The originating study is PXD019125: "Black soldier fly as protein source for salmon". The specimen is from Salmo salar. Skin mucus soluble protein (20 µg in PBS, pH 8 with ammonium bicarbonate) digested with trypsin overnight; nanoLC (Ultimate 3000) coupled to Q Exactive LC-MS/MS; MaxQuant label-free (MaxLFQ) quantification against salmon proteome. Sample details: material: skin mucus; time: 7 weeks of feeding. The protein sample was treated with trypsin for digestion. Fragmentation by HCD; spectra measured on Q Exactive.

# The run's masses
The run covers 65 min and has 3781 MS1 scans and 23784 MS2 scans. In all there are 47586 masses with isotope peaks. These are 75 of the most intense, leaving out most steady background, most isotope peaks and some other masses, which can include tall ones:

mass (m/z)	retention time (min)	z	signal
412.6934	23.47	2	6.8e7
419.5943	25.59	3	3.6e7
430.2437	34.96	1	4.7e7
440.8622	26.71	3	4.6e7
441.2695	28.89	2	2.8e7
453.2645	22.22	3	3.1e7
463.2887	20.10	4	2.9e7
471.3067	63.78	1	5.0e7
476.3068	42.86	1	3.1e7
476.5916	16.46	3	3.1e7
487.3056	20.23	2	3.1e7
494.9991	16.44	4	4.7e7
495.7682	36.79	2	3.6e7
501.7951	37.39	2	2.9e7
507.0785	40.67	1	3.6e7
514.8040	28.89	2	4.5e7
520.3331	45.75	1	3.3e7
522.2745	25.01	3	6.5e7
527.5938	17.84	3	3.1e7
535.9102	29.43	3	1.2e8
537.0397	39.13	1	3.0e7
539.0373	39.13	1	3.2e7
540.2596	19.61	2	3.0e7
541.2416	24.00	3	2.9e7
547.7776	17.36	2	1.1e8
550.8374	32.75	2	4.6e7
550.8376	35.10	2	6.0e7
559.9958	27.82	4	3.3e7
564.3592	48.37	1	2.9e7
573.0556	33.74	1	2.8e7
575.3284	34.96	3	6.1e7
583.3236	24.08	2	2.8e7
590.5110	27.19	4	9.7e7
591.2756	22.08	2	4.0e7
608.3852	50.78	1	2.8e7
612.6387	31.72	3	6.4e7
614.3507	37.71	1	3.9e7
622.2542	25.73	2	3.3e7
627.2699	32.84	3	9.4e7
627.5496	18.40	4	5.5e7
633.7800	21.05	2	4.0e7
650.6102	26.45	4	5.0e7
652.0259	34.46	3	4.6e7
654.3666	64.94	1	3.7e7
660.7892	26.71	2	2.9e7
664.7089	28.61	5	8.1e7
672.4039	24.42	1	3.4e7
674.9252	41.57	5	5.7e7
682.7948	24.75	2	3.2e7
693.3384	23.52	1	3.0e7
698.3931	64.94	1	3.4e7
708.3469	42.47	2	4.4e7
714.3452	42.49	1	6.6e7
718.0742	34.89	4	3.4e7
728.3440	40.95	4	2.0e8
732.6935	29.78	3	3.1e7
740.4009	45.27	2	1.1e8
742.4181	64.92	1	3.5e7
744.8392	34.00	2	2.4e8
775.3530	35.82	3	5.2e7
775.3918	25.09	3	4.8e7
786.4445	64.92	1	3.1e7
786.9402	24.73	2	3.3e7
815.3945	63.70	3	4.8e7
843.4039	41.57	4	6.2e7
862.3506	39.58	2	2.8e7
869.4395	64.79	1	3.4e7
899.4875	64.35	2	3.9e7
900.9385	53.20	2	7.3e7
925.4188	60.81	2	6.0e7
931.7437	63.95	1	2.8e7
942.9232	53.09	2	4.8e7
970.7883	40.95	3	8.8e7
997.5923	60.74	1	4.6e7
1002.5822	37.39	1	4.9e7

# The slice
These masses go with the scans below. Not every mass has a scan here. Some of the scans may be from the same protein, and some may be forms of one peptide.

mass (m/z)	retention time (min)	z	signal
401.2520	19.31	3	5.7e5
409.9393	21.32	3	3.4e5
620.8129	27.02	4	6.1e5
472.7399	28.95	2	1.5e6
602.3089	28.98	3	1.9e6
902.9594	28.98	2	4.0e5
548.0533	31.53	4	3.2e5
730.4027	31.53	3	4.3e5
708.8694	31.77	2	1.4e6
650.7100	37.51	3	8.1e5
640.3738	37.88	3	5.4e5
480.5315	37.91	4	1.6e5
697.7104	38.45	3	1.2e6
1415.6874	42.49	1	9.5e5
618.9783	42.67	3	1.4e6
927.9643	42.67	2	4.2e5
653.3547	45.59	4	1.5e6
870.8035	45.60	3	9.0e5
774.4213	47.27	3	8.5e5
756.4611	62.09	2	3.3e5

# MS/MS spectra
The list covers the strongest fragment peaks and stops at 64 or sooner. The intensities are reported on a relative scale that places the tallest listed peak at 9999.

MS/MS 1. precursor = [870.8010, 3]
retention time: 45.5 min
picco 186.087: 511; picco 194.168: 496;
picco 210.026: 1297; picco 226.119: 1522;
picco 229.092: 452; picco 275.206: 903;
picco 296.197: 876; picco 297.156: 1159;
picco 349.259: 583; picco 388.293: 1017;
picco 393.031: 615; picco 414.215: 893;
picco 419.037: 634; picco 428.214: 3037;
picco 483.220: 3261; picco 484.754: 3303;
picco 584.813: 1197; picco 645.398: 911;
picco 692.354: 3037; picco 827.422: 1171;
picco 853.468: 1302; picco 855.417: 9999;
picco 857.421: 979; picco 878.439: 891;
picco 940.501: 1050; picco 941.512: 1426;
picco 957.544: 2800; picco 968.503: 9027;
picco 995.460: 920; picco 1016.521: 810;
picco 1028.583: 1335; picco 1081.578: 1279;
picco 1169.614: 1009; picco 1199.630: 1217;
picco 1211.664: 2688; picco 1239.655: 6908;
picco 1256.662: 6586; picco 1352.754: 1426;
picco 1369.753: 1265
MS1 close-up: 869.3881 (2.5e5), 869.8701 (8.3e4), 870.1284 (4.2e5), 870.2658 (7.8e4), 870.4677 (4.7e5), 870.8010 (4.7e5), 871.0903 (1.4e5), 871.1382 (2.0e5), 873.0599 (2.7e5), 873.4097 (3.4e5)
Candidate: MRYVAAYLLSALGGNASPQAADIKK as its M+2 isotope
Reliability: almost certain
Source protein: Large ribosomal subunit protein P2 (LOC106587490, A0A1S3PW10)
Peak annotations:
mz,ion
275.206,y_2
388.293,y_3
645.398,y_6
957.544,y_9
1028.583,y_10
1199.630,y_12
1256.662,y_13
1369.753,y_14
692.354,b_6
855.417,b_7
428.214,b_7^2
968.503,b_8
484.754,b_8^2
1081.578,b_9
584.813,b_10^2
1239.655,b_11
1352.754,b_12
853.468,y_8-NH3
940.501,y_9-NH3
827.422,a_7
1211.664,a_11
186.087,int NA
226.119,int PQ
229.092,int GGN
297.156,int PQA
483.220,int PQAAD
941.512,y_9-NH3 M+1

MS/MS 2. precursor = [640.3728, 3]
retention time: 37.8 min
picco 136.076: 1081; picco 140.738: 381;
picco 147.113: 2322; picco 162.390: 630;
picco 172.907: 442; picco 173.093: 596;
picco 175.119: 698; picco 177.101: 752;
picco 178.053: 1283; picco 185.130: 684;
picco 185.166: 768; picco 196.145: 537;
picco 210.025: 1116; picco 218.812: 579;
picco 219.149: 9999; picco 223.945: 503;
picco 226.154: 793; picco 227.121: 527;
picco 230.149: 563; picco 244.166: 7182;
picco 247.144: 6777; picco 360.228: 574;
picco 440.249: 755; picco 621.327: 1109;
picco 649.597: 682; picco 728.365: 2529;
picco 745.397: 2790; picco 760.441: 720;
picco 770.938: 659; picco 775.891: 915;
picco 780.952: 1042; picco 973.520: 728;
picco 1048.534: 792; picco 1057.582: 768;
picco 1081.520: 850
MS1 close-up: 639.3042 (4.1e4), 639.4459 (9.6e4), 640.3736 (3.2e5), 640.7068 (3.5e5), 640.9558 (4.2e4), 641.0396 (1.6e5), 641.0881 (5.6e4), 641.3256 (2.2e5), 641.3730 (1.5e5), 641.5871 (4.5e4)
Candidate: FVIATATKVDISGMKIPK
Reliability: highly likely
Source protein: a variant or close relative of Large ribosomal subunit protein eL6 (RL6, C0H7M0)
Peak annotations:
mz,ion
147.113,y_1
244.166,y_2
760.441,y_7
247.144,b_2
360.228,b_3
226.154,y_2-H2O
219.149,a_2
173.093,int AT
185.130,int IA
230.149,int TK

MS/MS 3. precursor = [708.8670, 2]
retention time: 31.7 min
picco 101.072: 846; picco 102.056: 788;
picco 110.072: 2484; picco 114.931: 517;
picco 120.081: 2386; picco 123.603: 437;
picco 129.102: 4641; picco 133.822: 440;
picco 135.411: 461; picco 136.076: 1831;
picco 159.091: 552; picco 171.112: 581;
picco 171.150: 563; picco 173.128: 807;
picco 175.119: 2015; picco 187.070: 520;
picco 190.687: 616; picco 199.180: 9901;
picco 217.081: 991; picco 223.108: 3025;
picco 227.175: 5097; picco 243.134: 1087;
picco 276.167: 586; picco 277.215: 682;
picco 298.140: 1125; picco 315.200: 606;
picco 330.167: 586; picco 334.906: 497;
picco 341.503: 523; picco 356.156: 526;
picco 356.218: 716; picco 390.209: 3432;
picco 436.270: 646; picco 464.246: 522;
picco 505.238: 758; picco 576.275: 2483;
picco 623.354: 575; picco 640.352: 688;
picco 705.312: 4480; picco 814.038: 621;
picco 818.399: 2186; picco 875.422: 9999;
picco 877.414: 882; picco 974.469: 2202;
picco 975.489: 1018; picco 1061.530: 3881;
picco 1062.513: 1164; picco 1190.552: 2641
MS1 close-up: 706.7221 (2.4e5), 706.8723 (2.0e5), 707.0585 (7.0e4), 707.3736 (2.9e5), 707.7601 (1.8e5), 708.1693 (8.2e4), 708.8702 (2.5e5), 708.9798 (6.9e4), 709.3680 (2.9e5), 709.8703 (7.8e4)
Candidate: ILESVGIEADNTR
Reliability: almost certain
Source protein: Large ribosomal subunit protein P2 (LOC106587490, A0A1S3PW10)
Peak annotations:
mz,ion
175.119,y_1
276.167,y_2
390.209,y_3
505.238,y_4
576.275,y_5
705.312,y_6
818.399,y_7
875.422,y_8
1061.530,y_10
227.175,b_2
356.218,b_3
199.180,a_2
171.112,int GI
187.070,int AD
217.081,int ES
243.134,int LE
330.167,int LES
102.056,imm E

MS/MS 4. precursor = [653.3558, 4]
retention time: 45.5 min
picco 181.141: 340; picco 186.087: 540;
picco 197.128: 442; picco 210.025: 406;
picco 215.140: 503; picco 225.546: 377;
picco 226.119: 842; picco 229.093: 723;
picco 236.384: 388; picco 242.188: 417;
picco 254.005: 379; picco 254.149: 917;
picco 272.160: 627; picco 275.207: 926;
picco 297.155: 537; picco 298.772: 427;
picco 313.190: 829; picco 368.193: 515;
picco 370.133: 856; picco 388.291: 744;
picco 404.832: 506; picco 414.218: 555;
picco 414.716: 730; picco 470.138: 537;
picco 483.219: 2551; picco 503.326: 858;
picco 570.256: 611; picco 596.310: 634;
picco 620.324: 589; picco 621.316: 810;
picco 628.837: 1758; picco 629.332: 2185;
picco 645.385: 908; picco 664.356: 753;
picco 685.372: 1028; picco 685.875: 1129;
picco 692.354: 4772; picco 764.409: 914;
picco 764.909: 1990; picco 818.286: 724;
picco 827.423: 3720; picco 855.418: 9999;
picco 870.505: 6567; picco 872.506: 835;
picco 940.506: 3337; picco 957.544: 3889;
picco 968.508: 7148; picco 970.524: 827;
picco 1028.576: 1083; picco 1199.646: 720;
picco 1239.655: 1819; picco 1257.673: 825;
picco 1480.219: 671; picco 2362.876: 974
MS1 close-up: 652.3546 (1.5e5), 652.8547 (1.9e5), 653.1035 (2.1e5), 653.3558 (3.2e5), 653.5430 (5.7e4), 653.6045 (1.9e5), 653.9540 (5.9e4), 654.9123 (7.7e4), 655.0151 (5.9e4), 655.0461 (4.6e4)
Candidate: MRYVAAYLLSALGGNASPQAADIKK as its M+2 isotope
Reliability: almost certain
Source protein: Large ribosomal subunit protein P2 (LOC106587490, A0A1S3PW10)
Peak annotations:
mz,ion
275.207,y_2
388.291,y_3
503.326,y_4
645.385,y_6
870.505,y_8
957.544,y_9
1028.576,y_10
1199.646,y_12
628.837,y_13^2
685.372,y_14^2
764.409,y_16^2
621.316,b_5
692.354,b_6
855.418,b_7
968.508,b_8
1239.655,b_11
620.324,b_11^2
940.506,y_9-NH3
664.356,a_6
827.423,a_7
186.087,int NA
226.119,int PQ
229.093,int GGN
242.188,int IK
254.149,int LSA-H2O
272.160,int LSA
297.155,int PQA
368.193,int PQAA
483.219,int PQAAD
685.875,y_14^2 M+1
764.909,y_16^2 M+1

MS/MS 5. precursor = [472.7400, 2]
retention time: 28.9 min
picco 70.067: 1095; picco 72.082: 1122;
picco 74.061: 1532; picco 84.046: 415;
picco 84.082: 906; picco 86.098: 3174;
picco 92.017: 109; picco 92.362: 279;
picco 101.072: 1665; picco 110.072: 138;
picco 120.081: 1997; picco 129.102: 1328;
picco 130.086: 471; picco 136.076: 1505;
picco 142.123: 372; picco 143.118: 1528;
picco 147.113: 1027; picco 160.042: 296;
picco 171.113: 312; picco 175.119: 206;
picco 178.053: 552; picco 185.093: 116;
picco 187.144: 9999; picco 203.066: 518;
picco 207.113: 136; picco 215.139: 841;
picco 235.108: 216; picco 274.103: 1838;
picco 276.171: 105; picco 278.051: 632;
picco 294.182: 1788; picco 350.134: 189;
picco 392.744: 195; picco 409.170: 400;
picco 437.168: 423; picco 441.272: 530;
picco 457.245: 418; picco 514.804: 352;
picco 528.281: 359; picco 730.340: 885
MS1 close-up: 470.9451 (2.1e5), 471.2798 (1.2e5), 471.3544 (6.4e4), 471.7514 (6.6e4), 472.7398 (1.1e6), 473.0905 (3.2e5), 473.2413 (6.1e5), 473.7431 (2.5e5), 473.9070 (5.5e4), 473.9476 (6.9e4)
Candidate: TLSDAYFK
Reliability: almost certain
Source protein: Large ribosomal subunit protein eL6 (RL6, C0H7M0)
Peak annotations:
mz,ion
147.113,y_1
294.182,y_2
457.245,y_3
528.281,y_4
730.340,y_6
215.139,b_2
129.102,y_1-H2O
130.086,y_1-NH3
276.171,y_2-H2O
74.061,a_1
187.144,a_2
203.066,int SD
207.113,int AY-CO
235.108,int AY
274.103,int SDA
350.134,int DAY
437.168,int SDAY
84.082,imm K-NH3
86.098,imm L/I
120.081,imm F
136.076,imm Y

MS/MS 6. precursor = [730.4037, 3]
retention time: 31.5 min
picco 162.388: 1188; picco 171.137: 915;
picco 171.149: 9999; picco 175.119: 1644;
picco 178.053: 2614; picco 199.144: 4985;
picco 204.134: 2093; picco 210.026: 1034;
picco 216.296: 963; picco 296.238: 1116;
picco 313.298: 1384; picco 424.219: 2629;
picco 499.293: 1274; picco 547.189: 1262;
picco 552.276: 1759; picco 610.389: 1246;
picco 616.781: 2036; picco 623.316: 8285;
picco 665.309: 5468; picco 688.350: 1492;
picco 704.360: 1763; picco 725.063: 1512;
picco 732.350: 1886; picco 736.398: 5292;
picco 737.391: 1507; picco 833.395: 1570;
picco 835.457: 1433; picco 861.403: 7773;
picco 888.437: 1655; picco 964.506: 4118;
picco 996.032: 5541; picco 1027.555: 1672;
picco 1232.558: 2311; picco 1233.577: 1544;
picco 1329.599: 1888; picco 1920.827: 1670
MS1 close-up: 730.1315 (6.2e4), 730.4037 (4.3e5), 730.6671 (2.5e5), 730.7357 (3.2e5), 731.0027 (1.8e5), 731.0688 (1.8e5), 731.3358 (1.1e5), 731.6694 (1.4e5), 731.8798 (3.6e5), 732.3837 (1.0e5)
Candidate: VVTELRGKNVEEVIAQGYGK
Reliability: highly likely
Source protein: a variant or close relative of Large ribosomal subunit protein P2 (LOC106587490, A0A1S3PW10)
Peak annotations:
mz,ion
204.134,y_2
424.219,y_4
552.276,y_5
623.316,y_6
736.398,y_7
964.506,y_9
996.032,y_18^2
199.144,b_2
499.293,b_9^2
737.391,y_14-H2O^2
171.149,a_2

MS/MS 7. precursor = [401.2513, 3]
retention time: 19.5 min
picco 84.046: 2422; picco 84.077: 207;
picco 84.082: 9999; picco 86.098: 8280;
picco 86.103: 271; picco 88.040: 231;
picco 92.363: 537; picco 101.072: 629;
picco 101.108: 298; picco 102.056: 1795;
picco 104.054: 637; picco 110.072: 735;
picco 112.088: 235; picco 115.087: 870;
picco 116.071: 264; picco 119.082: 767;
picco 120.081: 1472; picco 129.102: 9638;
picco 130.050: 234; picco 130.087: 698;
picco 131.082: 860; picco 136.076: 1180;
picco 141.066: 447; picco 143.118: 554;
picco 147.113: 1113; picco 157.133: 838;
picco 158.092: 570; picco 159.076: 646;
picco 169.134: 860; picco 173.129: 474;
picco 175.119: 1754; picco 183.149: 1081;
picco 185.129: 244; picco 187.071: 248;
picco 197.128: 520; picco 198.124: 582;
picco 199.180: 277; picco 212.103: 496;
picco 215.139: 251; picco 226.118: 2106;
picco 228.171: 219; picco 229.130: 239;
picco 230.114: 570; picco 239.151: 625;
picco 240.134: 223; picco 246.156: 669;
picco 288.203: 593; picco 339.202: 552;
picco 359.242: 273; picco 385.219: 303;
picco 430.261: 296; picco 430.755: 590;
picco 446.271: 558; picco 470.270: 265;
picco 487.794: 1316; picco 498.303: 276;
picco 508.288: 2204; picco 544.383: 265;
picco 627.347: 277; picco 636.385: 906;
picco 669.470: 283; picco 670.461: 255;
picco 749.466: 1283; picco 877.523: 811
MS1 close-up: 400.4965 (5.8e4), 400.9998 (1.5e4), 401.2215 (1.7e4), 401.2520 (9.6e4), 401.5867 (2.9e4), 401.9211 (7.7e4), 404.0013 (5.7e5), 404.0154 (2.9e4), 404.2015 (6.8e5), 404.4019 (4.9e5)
Candidate: KVPQLKGYLR
Reliability: almost certain
Source protein: Large ribosomal subunit protein eL6 (RL6, C0H7M0)
Peak annotations:
mz,ion
175.119,y_1
288.203,y_2
508.288,y_4
636.385,y_5
749.466,y_6
877.523,y_7
487.794,y_8^2
228.171,b_2
158.092,y_1-NH3
430.755,y_7-NH3^2
101.108,a_1
339.202,int PQL
84.046,imm Q-NH3
84.082,imm K-NH3
86.098,imm L/I
101.072,imm Q
112.088,imm R-NH3
136.076,imm Y

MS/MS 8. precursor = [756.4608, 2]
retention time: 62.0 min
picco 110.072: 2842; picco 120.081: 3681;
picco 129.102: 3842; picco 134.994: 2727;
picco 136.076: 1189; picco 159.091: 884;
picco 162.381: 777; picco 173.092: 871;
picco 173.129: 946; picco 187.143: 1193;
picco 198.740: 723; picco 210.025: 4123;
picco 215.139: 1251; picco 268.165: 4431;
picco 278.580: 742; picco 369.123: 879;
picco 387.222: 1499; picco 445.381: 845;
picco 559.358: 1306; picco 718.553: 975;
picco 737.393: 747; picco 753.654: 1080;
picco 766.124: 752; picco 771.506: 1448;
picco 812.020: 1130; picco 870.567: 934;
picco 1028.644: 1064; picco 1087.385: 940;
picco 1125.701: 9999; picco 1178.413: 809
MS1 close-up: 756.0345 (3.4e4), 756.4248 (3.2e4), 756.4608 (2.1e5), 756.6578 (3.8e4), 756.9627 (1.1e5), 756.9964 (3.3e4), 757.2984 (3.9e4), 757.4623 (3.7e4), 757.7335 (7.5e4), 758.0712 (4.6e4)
Candidate: ATITPGTVLVLLTGR
Reliability: highly likely
Source protein: Large ribosomal subunit protein eL6 (RL6, C0H7M0)
Peak annotations:
mz,ion
559.358,y_5
771.506,y_7
870.567,y_8
1028.644,y_10
1125.701,y_11
173.092,b_2
387.222,b_4
268.165,b_3-H2O

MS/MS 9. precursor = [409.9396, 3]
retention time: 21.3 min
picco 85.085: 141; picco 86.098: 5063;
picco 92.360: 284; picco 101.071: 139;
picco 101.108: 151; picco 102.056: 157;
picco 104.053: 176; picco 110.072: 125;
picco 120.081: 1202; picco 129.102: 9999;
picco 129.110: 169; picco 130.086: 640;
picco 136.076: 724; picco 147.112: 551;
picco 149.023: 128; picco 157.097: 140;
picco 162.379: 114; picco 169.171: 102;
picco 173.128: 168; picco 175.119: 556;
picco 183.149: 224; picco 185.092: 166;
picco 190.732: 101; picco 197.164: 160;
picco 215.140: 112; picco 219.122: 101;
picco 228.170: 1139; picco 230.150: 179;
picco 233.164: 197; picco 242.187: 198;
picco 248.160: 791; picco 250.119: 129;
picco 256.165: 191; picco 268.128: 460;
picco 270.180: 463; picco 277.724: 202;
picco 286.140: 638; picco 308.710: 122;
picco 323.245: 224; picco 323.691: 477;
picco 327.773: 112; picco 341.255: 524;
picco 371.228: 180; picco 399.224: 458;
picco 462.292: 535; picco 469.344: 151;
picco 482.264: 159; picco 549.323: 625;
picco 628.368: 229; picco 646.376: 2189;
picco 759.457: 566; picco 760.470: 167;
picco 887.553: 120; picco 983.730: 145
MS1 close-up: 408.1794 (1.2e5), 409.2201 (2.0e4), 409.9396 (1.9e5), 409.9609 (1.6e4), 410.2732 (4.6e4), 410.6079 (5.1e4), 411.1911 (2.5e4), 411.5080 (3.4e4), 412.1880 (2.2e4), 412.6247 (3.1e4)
Candidate: LKVKIPSTITK
Reliability: almost certain
Source protein: Large ribosomal subunit protein eL6 (RL6, C0H7M0)
Peak annotations:
mz,ion
147.112,y_1
248.160,y_2
462.292,y_4
549.323,y_5
646.376,y_6
323.691,y_6^2
759.457,y_7
887.553,y_8
242.187,b_2
341.255,b_3
469.344,b_4
129.102,y_1-H2O
130.086,y_1-NH3
230.150,y_2-H2O
628.368,y_6-H2O
371.228,y_7-H2O^2
323.245,b_3-H2O
268.128,int PST-H2O
286.140,int PST
399.224,int IPST
86.098,imm L/I
101.108,imm K

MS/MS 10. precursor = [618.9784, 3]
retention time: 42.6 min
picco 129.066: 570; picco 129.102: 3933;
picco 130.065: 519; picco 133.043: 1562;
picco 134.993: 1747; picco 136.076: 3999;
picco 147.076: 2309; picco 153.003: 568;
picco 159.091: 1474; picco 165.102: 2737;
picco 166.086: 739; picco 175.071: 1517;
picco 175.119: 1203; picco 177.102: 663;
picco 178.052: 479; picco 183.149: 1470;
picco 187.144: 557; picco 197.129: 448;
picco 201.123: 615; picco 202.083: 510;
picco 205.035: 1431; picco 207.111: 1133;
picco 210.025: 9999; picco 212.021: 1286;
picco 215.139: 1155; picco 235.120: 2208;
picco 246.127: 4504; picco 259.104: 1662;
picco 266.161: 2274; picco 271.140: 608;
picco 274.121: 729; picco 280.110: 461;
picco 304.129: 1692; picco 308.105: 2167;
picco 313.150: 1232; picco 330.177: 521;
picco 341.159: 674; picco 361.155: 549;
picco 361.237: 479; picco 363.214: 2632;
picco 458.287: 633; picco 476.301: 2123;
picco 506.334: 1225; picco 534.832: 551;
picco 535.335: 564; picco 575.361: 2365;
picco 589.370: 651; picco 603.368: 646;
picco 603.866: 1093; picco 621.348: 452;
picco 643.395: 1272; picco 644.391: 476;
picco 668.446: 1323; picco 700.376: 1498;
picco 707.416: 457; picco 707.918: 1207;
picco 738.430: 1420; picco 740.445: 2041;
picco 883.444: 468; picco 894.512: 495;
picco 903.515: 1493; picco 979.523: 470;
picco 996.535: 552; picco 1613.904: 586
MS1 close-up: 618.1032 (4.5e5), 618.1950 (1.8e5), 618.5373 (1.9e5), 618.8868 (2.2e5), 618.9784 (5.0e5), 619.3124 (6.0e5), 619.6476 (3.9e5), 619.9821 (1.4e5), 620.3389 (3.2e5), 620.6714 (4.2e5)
Candidate: SSFC(cam)LSNGVYPHKLVF
Reliability: highly likely
Source protein: Large ribosomal subunit protein eL6 (RL6, C0H7M0)
Peak annotations:
mz,ion
166.086,y_1
506.334,y_4
643.395,y_5
740.445,y_6
903.515,y_7
175.071,b_2
304.129,b_3-H2O
147.076,a_2
133.043,imm C(cam)
136.076,imm Y

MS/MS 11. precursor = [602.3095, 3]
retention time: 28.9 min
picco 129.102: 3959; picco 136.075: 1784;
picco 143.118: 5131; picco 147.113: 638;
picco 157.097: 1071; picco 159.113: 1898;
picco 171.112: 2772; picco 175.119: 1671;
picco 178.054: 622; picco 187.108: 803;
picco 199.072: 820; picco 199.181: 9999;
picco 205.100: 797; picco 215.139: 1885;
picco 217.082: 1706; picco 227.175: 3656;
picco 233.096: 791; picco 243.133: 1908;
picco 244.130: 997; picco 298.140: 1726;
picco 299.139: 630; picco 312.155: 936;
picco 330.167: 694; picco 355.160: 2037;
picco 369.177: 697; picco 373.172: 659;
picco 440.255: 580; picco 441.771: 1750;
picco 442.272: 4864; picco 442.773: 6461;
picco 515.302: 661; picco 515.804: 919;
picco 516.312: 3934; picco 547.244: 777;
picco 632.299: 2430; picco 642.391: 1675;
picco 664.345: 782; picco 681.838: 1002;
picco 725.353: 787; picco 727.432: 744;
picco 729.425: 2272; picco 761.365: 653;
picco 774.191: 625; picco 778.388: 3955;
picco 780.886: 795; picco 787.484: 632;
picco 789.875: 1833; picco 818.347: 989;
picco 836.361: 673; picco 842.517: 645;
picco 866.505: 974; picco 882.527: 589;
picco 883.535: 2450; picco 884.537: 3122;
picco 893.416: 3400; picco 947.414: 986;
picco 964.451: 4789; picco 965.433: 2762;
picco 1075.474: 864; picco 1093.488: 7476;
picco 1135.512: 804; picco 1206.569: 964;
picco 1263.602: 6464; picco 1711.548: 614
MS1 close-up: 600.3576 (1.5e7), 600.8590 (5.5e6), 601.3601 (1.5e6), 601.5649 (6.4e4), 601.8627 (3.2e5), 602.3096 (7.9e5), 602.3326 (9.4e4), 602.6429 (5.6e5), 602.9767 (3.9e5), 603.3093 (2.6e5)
Compared with scan 3, the neutral mass is about 388.19 Da heavier. Shared peaks include scan 3's b_2. Moved by the same mass: that scan's y_2 to 664.345 (y_5 here), y_3 to 778.388 (y_6 here), y_4 to 893.416 (y_7 here), y_5 to 964.451 (y_8 here), y_6 to 1093.488 (y_9 here).
Candidate: ILESVGIEADNTRMEK
Reliability: almost certain
Source protein: Large ribosomal subunit protein P2 (LOC106587490, A0A1S3PW10)
Peak annotations:
mz,ion
147.113,y_1
664.345,y_5
778.388,y_6
893.416,y_7
964.451,y_8
1093.488,y_9
1206.569,y_10
1263.602,y_11
632.299,y_11^2
681.838,y_12^2
725.353,y_13^2
789.875,y_14^2
227.175,b_2
129.102,y_1-H2O
761.365,y_6-NH3
1075.474,y_9-H2O
199.181,a_2
143.118,int GI-CO
157.097,int VG
159.113,int SV-CO
171.112,int GI
187.108,int SV
199.072,int ES-H2O
215.139,int LE-CO
217.082,int ES
243.133,int LE
244.130,int SVG
312.155,int LES-H2O
330.167,int LES
373.172,int ESVG

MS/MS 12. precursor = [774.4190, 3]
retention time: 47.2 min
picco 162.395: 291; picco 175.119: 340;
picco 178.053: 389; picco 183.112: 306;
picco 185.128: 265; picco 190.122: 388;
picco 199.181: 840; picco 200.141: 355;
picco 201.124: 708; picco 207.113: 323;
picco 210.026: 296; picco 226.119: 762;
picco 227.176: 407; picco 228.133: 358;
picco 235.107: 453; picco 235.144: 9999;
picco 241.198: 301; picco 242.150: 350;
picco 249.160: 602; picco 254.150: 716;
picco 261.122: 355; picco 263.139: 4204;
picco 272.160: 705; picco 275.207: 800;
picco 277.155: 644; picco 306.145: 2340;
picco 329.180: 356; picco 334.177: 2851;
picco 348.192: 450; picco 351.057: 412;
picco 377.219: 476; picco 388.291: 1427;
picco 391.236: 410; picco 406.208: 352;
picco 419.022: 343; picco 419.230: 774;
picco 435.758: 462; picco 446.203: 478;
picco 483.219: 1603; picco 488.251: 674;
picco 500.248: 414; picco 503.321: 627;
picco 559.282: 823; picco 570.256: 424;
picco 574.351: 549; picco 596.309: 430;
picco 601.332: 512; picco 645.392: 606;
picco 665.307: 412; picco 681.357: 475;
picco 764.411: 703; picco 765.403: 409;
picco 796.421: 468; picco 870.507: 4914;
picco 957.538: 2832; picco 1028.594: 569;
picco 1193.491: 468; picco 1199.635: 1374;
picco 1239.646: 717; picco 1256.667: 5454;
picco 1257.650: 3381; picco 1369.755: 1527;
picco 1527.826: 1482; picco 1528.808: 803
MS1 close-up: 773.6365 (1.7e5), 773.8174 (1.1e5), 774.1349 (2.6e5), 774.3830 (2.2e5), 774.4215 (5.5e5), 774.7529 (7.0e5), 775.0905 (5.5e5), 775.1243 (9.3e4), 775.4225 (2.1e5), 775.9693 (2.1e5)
Candidate: YVAAYLLSALGGNASPQAADIKK
Reliability: almost certain
Source protein: Large ribosomal subunit protein P2 (LOC106587490, A0A1S3PW10)
Peak annotations:
mz,ion
275.207,y_2
388.291,y_3
503.321,y_4
574.351,y_5
645.392,y_6
870.507,y_8
435.758,y_8^2
957.538,y_9
1028.594,y_10
1199.635,y_12
1256.667,y_13
1369.755,y_14
1527.826,y_16
764.411,y_16^2
263.139,b_2
334.177,b_3
681.357,b_6
1239.646,y_13-NH3
235.144,a_2
183.112,int LS-H2O
185.128,int AL
199.181,int LL-CO
201.124,int LS
207.113,int AY-CO
226.119,int PQ
227.176,int LL
228.133,int LGG
235.107,int AY
242.150,int VAA
249.160,int YL-CO
254.150,int LSA-H2O
272.160,int LSA
277.155,int YL
306.145,int AAY
329.180,int SALG
348.192,int AYL
419.230,int AAYL
483.219,int PQAAD
596.309,int PQAADI

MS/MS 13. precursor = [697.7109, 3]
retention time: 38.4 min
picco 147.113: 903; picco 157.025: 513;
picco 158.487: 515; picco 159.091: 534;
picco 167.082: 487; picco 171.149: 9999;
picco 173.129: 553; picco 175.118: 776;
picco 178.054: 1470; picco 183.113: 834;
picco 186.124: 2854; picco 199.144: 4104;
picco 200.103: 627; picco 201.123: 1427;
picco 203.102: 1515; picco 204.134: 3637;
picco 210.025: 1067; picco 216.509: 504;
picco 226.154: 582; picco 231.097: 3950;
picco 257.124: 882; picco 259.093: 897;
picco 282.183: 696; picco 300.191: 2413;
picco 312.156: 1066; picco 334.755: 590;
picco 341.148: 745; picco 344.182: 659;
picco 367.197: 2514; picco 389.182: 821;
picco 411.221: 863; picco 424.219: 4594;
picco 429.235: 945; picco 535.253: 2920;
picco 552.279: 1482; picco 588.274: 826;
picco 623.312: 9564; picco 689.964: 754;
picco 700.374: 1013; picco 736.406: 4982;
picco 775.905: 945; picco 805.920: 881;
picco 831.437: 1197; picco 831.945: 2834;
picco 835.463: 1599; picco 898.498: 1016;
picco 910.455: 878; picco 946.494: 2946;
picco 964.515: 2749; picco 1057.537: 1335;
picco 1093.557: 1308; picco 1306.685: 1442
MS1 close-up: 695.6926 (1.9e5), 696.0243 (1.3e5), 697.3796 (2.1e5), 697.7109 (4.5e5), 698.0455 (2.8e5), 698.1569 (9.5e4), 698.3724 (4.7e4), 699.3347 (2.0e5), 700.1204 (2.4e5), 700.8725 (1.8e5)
Candidate: VVTELGGKNVEEVIAQGYGK as its M+1 isotope
Reliability: almost certain
Source protein: Large ribosomal subunit protein P2 (LOC106587490, A0A1S3PW10)
Peak annotations:
mz,ion
147.113,y_1
204.134,y_2
367.197,y_3
424.219,y_4
552.279,y_5
623.312,y_6
312.156,y_6^2
736.406,y_7
835.463,y_8
964.515,y_9
1093.557,y_10
1306.685,y_12
831.437,y_16^2
946.494,y_18^2
199.144,b_2
300.191,b_3
429.235,b_4
898.498,b_9
186.124,y_2-H2O
535.253,y_5-NH3
282.183,b_3-H2O
411.221,b_4-H2O
171.149,a_2
173.129,int VT-CO
183.113,int VT-H2O
200.103,int AQ
201.123,int VT
203.102,int TE-CO
231.097,int TE
257.124,int AQG
259.093,int EE
344.182,int TEL
831.945,y_16^2 M+1

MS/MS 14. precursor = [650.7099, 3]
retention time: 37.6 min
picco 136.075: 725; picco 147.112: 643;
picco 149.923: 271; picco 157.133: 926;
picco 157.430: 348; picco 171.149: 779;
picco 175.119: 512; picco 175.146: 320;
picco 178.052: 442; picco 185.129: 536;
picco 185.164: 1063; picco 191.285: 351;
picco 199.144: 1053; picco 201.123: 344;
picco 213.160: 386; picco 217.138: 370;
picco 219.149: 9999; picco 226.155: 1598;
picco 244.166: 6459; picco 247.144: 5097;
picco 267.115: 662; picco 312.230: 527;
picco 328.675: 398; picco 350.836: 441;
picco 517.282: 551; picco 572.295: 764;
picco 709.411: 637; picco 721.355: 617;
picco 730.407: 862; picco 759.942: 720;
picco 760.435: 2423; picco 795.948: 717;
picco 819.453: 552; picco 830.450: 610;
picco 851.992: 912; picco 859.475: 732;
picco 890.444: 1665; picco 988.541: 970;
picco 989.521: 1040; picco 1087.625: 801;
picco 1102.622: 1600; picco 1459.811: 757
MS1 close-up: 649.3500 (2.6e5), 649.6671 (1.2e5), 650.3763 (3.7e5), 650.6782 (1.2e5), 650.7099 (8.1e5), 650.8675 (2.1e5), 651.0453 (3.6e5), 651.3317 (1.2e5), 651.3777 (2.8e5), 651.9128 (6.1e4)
Candidate: FVIATTTKVDISGMKIPK as its M+1 isotope
Reliability: highly likely
Source protein: Large ribosomal subunit protein eL6 (RL6, C0H7M0)
Peak annotations:
mz,ion
147.112,y_1
244.166,y_2
760.435,y_7
988.541,y_9
1087.625,y_10
709.411,y_13^2
759.942,y_14^2
851.992,y_16^2
247.144,b_2
226.155,y_2-H2O
219.149,a_2
157.133,int IA-CO
185.129,int IA
185.164,int VI-CO
201.123,int IS
213.160,int VI

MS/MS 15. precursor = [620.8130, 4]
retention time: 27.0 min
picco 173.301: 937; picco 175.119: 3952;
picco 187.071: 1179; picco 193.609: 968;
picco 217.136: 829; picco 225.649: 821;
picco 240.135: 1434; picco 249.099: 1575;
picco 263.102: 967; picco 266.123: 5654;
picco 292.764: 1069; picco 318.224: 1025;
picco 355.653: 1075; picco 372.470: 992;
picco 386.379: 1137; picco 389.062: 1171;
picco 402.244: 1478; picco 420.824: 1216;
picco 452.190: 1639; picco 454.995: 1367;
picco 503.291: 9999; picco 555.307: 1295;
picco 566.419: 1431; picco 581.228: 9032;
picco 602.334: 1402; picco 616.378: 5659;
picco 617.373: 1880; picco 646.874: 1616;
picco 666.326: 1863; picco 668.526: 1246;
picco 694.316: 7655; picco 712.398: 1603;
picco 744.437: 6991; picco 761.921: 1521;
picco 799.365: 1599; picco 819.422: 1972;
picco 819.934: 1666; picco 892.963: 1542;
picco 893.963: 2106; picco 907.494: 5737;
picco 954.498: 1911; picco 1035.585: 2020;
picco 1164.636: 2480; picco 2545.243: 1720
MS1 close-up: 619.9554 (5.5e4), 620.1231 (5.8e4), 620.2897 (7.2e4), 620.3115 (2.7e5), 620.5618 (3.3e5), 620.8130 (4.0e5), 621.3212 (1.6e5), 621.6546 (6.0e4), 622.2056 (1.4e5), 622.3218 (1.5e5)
Candidate: HQEGEIFDTEKEKYQLTVQR as its M+2 isotope
Reliability: almost certain
Source protein: a variant or close relative of Large ribosomal subunit protein eL6 (RL6, C0H7M0)
Peak annotations:
mz,ion
175.119,y_1
402.244,y_3
503.291,y_4
616.378,y_5
744.437,y_6
907.494,y_7
1035.585,y_8
1164.636,y_9
646.874,y_10^2
761.921,y_12^2
819.422,y_13^2
892.963,y_14^2
266.123,b_2
452.190,b_4
581.228,b_5
694.316,b_6
249.099,b_2-NH3
187.071,int EG
263.102,int FD

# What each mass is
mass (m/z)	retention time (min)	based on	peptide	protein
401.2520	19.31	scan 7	KVPQLKGYLR	RL6
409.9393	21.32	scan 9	LKVKIPSTITK	RL6
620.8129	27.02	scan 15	HQEGEIFDTEKEKYQLTVQR as its M+2 isotope	a variant or close relative of RL6
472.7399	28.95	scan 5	TLSDAYFK	RL6
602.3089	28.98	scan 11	ILESVGIEADNTRMEK	Large ribosomal subunit protein P2 (A0A1S3PW10)
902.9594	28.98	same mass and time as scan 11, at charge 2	ILESVGIEADNTRMEK	Large ribosomal subunit protein P2 (A0A1S3PW10)
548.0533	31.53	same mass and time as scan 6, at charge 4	VVTELRGKNVEEVIAQGYGK	a variant or close relative of Large ribosomal subunit protein P2 (A0A1S3PW10)
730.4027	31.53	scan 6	VVTELRGKNVEEVIAQGYGK	a variant or close relative of Large ribosomal subunit protein P2 (A0A1S3PW10)
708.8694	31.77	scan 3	ILESVGIEADNTR	Large ribosomal subunit protein P2 (A0A1S3PW10)
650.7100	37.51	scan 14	FVIATTTKVDISGMKIPK as its M+1 isotope	RL6
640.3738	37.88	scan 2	FVIATATKVDISGMKIPK	a variant or close relative of RL6
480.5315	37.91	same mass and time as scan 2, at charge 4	FVIATATKVDISGMKIPK	a variant or close relative of RL6
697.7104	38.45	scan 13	VVTELGGKNVEEVIAQGYGK as its M+1 isotope	Large ribosomal subunit protein P2 (A0A1S3PW10)
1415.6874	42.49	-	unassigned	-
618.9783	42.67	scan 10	SSFC(cam)LSNGVYPHKLVF	RL6
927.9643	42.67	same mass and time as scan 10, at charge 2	SSFC(cam)LSNGVYPHKLVF	RL6
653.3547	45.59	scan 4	MRYVAAYLLSALGGNASPQAADIKK as its M+2 isotope	Large ribosomal subunit protein P2 (A0A1S3PW10)
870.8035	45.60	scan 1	MRYVAAYLLSALGGNASPQAADIKK as its M+2 isotope	Large ribosomal subunit protein P2 (A0A1S3PW10)
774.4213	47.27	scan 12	YVAAYLLSALGGNASPQAADIKK	Large ribosomal subunit protein P2 (A0A1S3PW10)
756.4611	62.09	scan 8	ATITPGTVLVLLTGR	RL6

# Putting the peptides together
- Scans 1, 3, 4, 6, 11, 12 and 13: 6 peptides of Large ribosomal subunit protein P2 (LOC106587490, A0A1S3PW10) or of its close relatives.
- Scans 2, 5, 7, 8, 9, 10, 14 and 15: 8 peptides of Large ribosomal subunit protein eL6 (RL6, C0H7M0) or of its close relatives.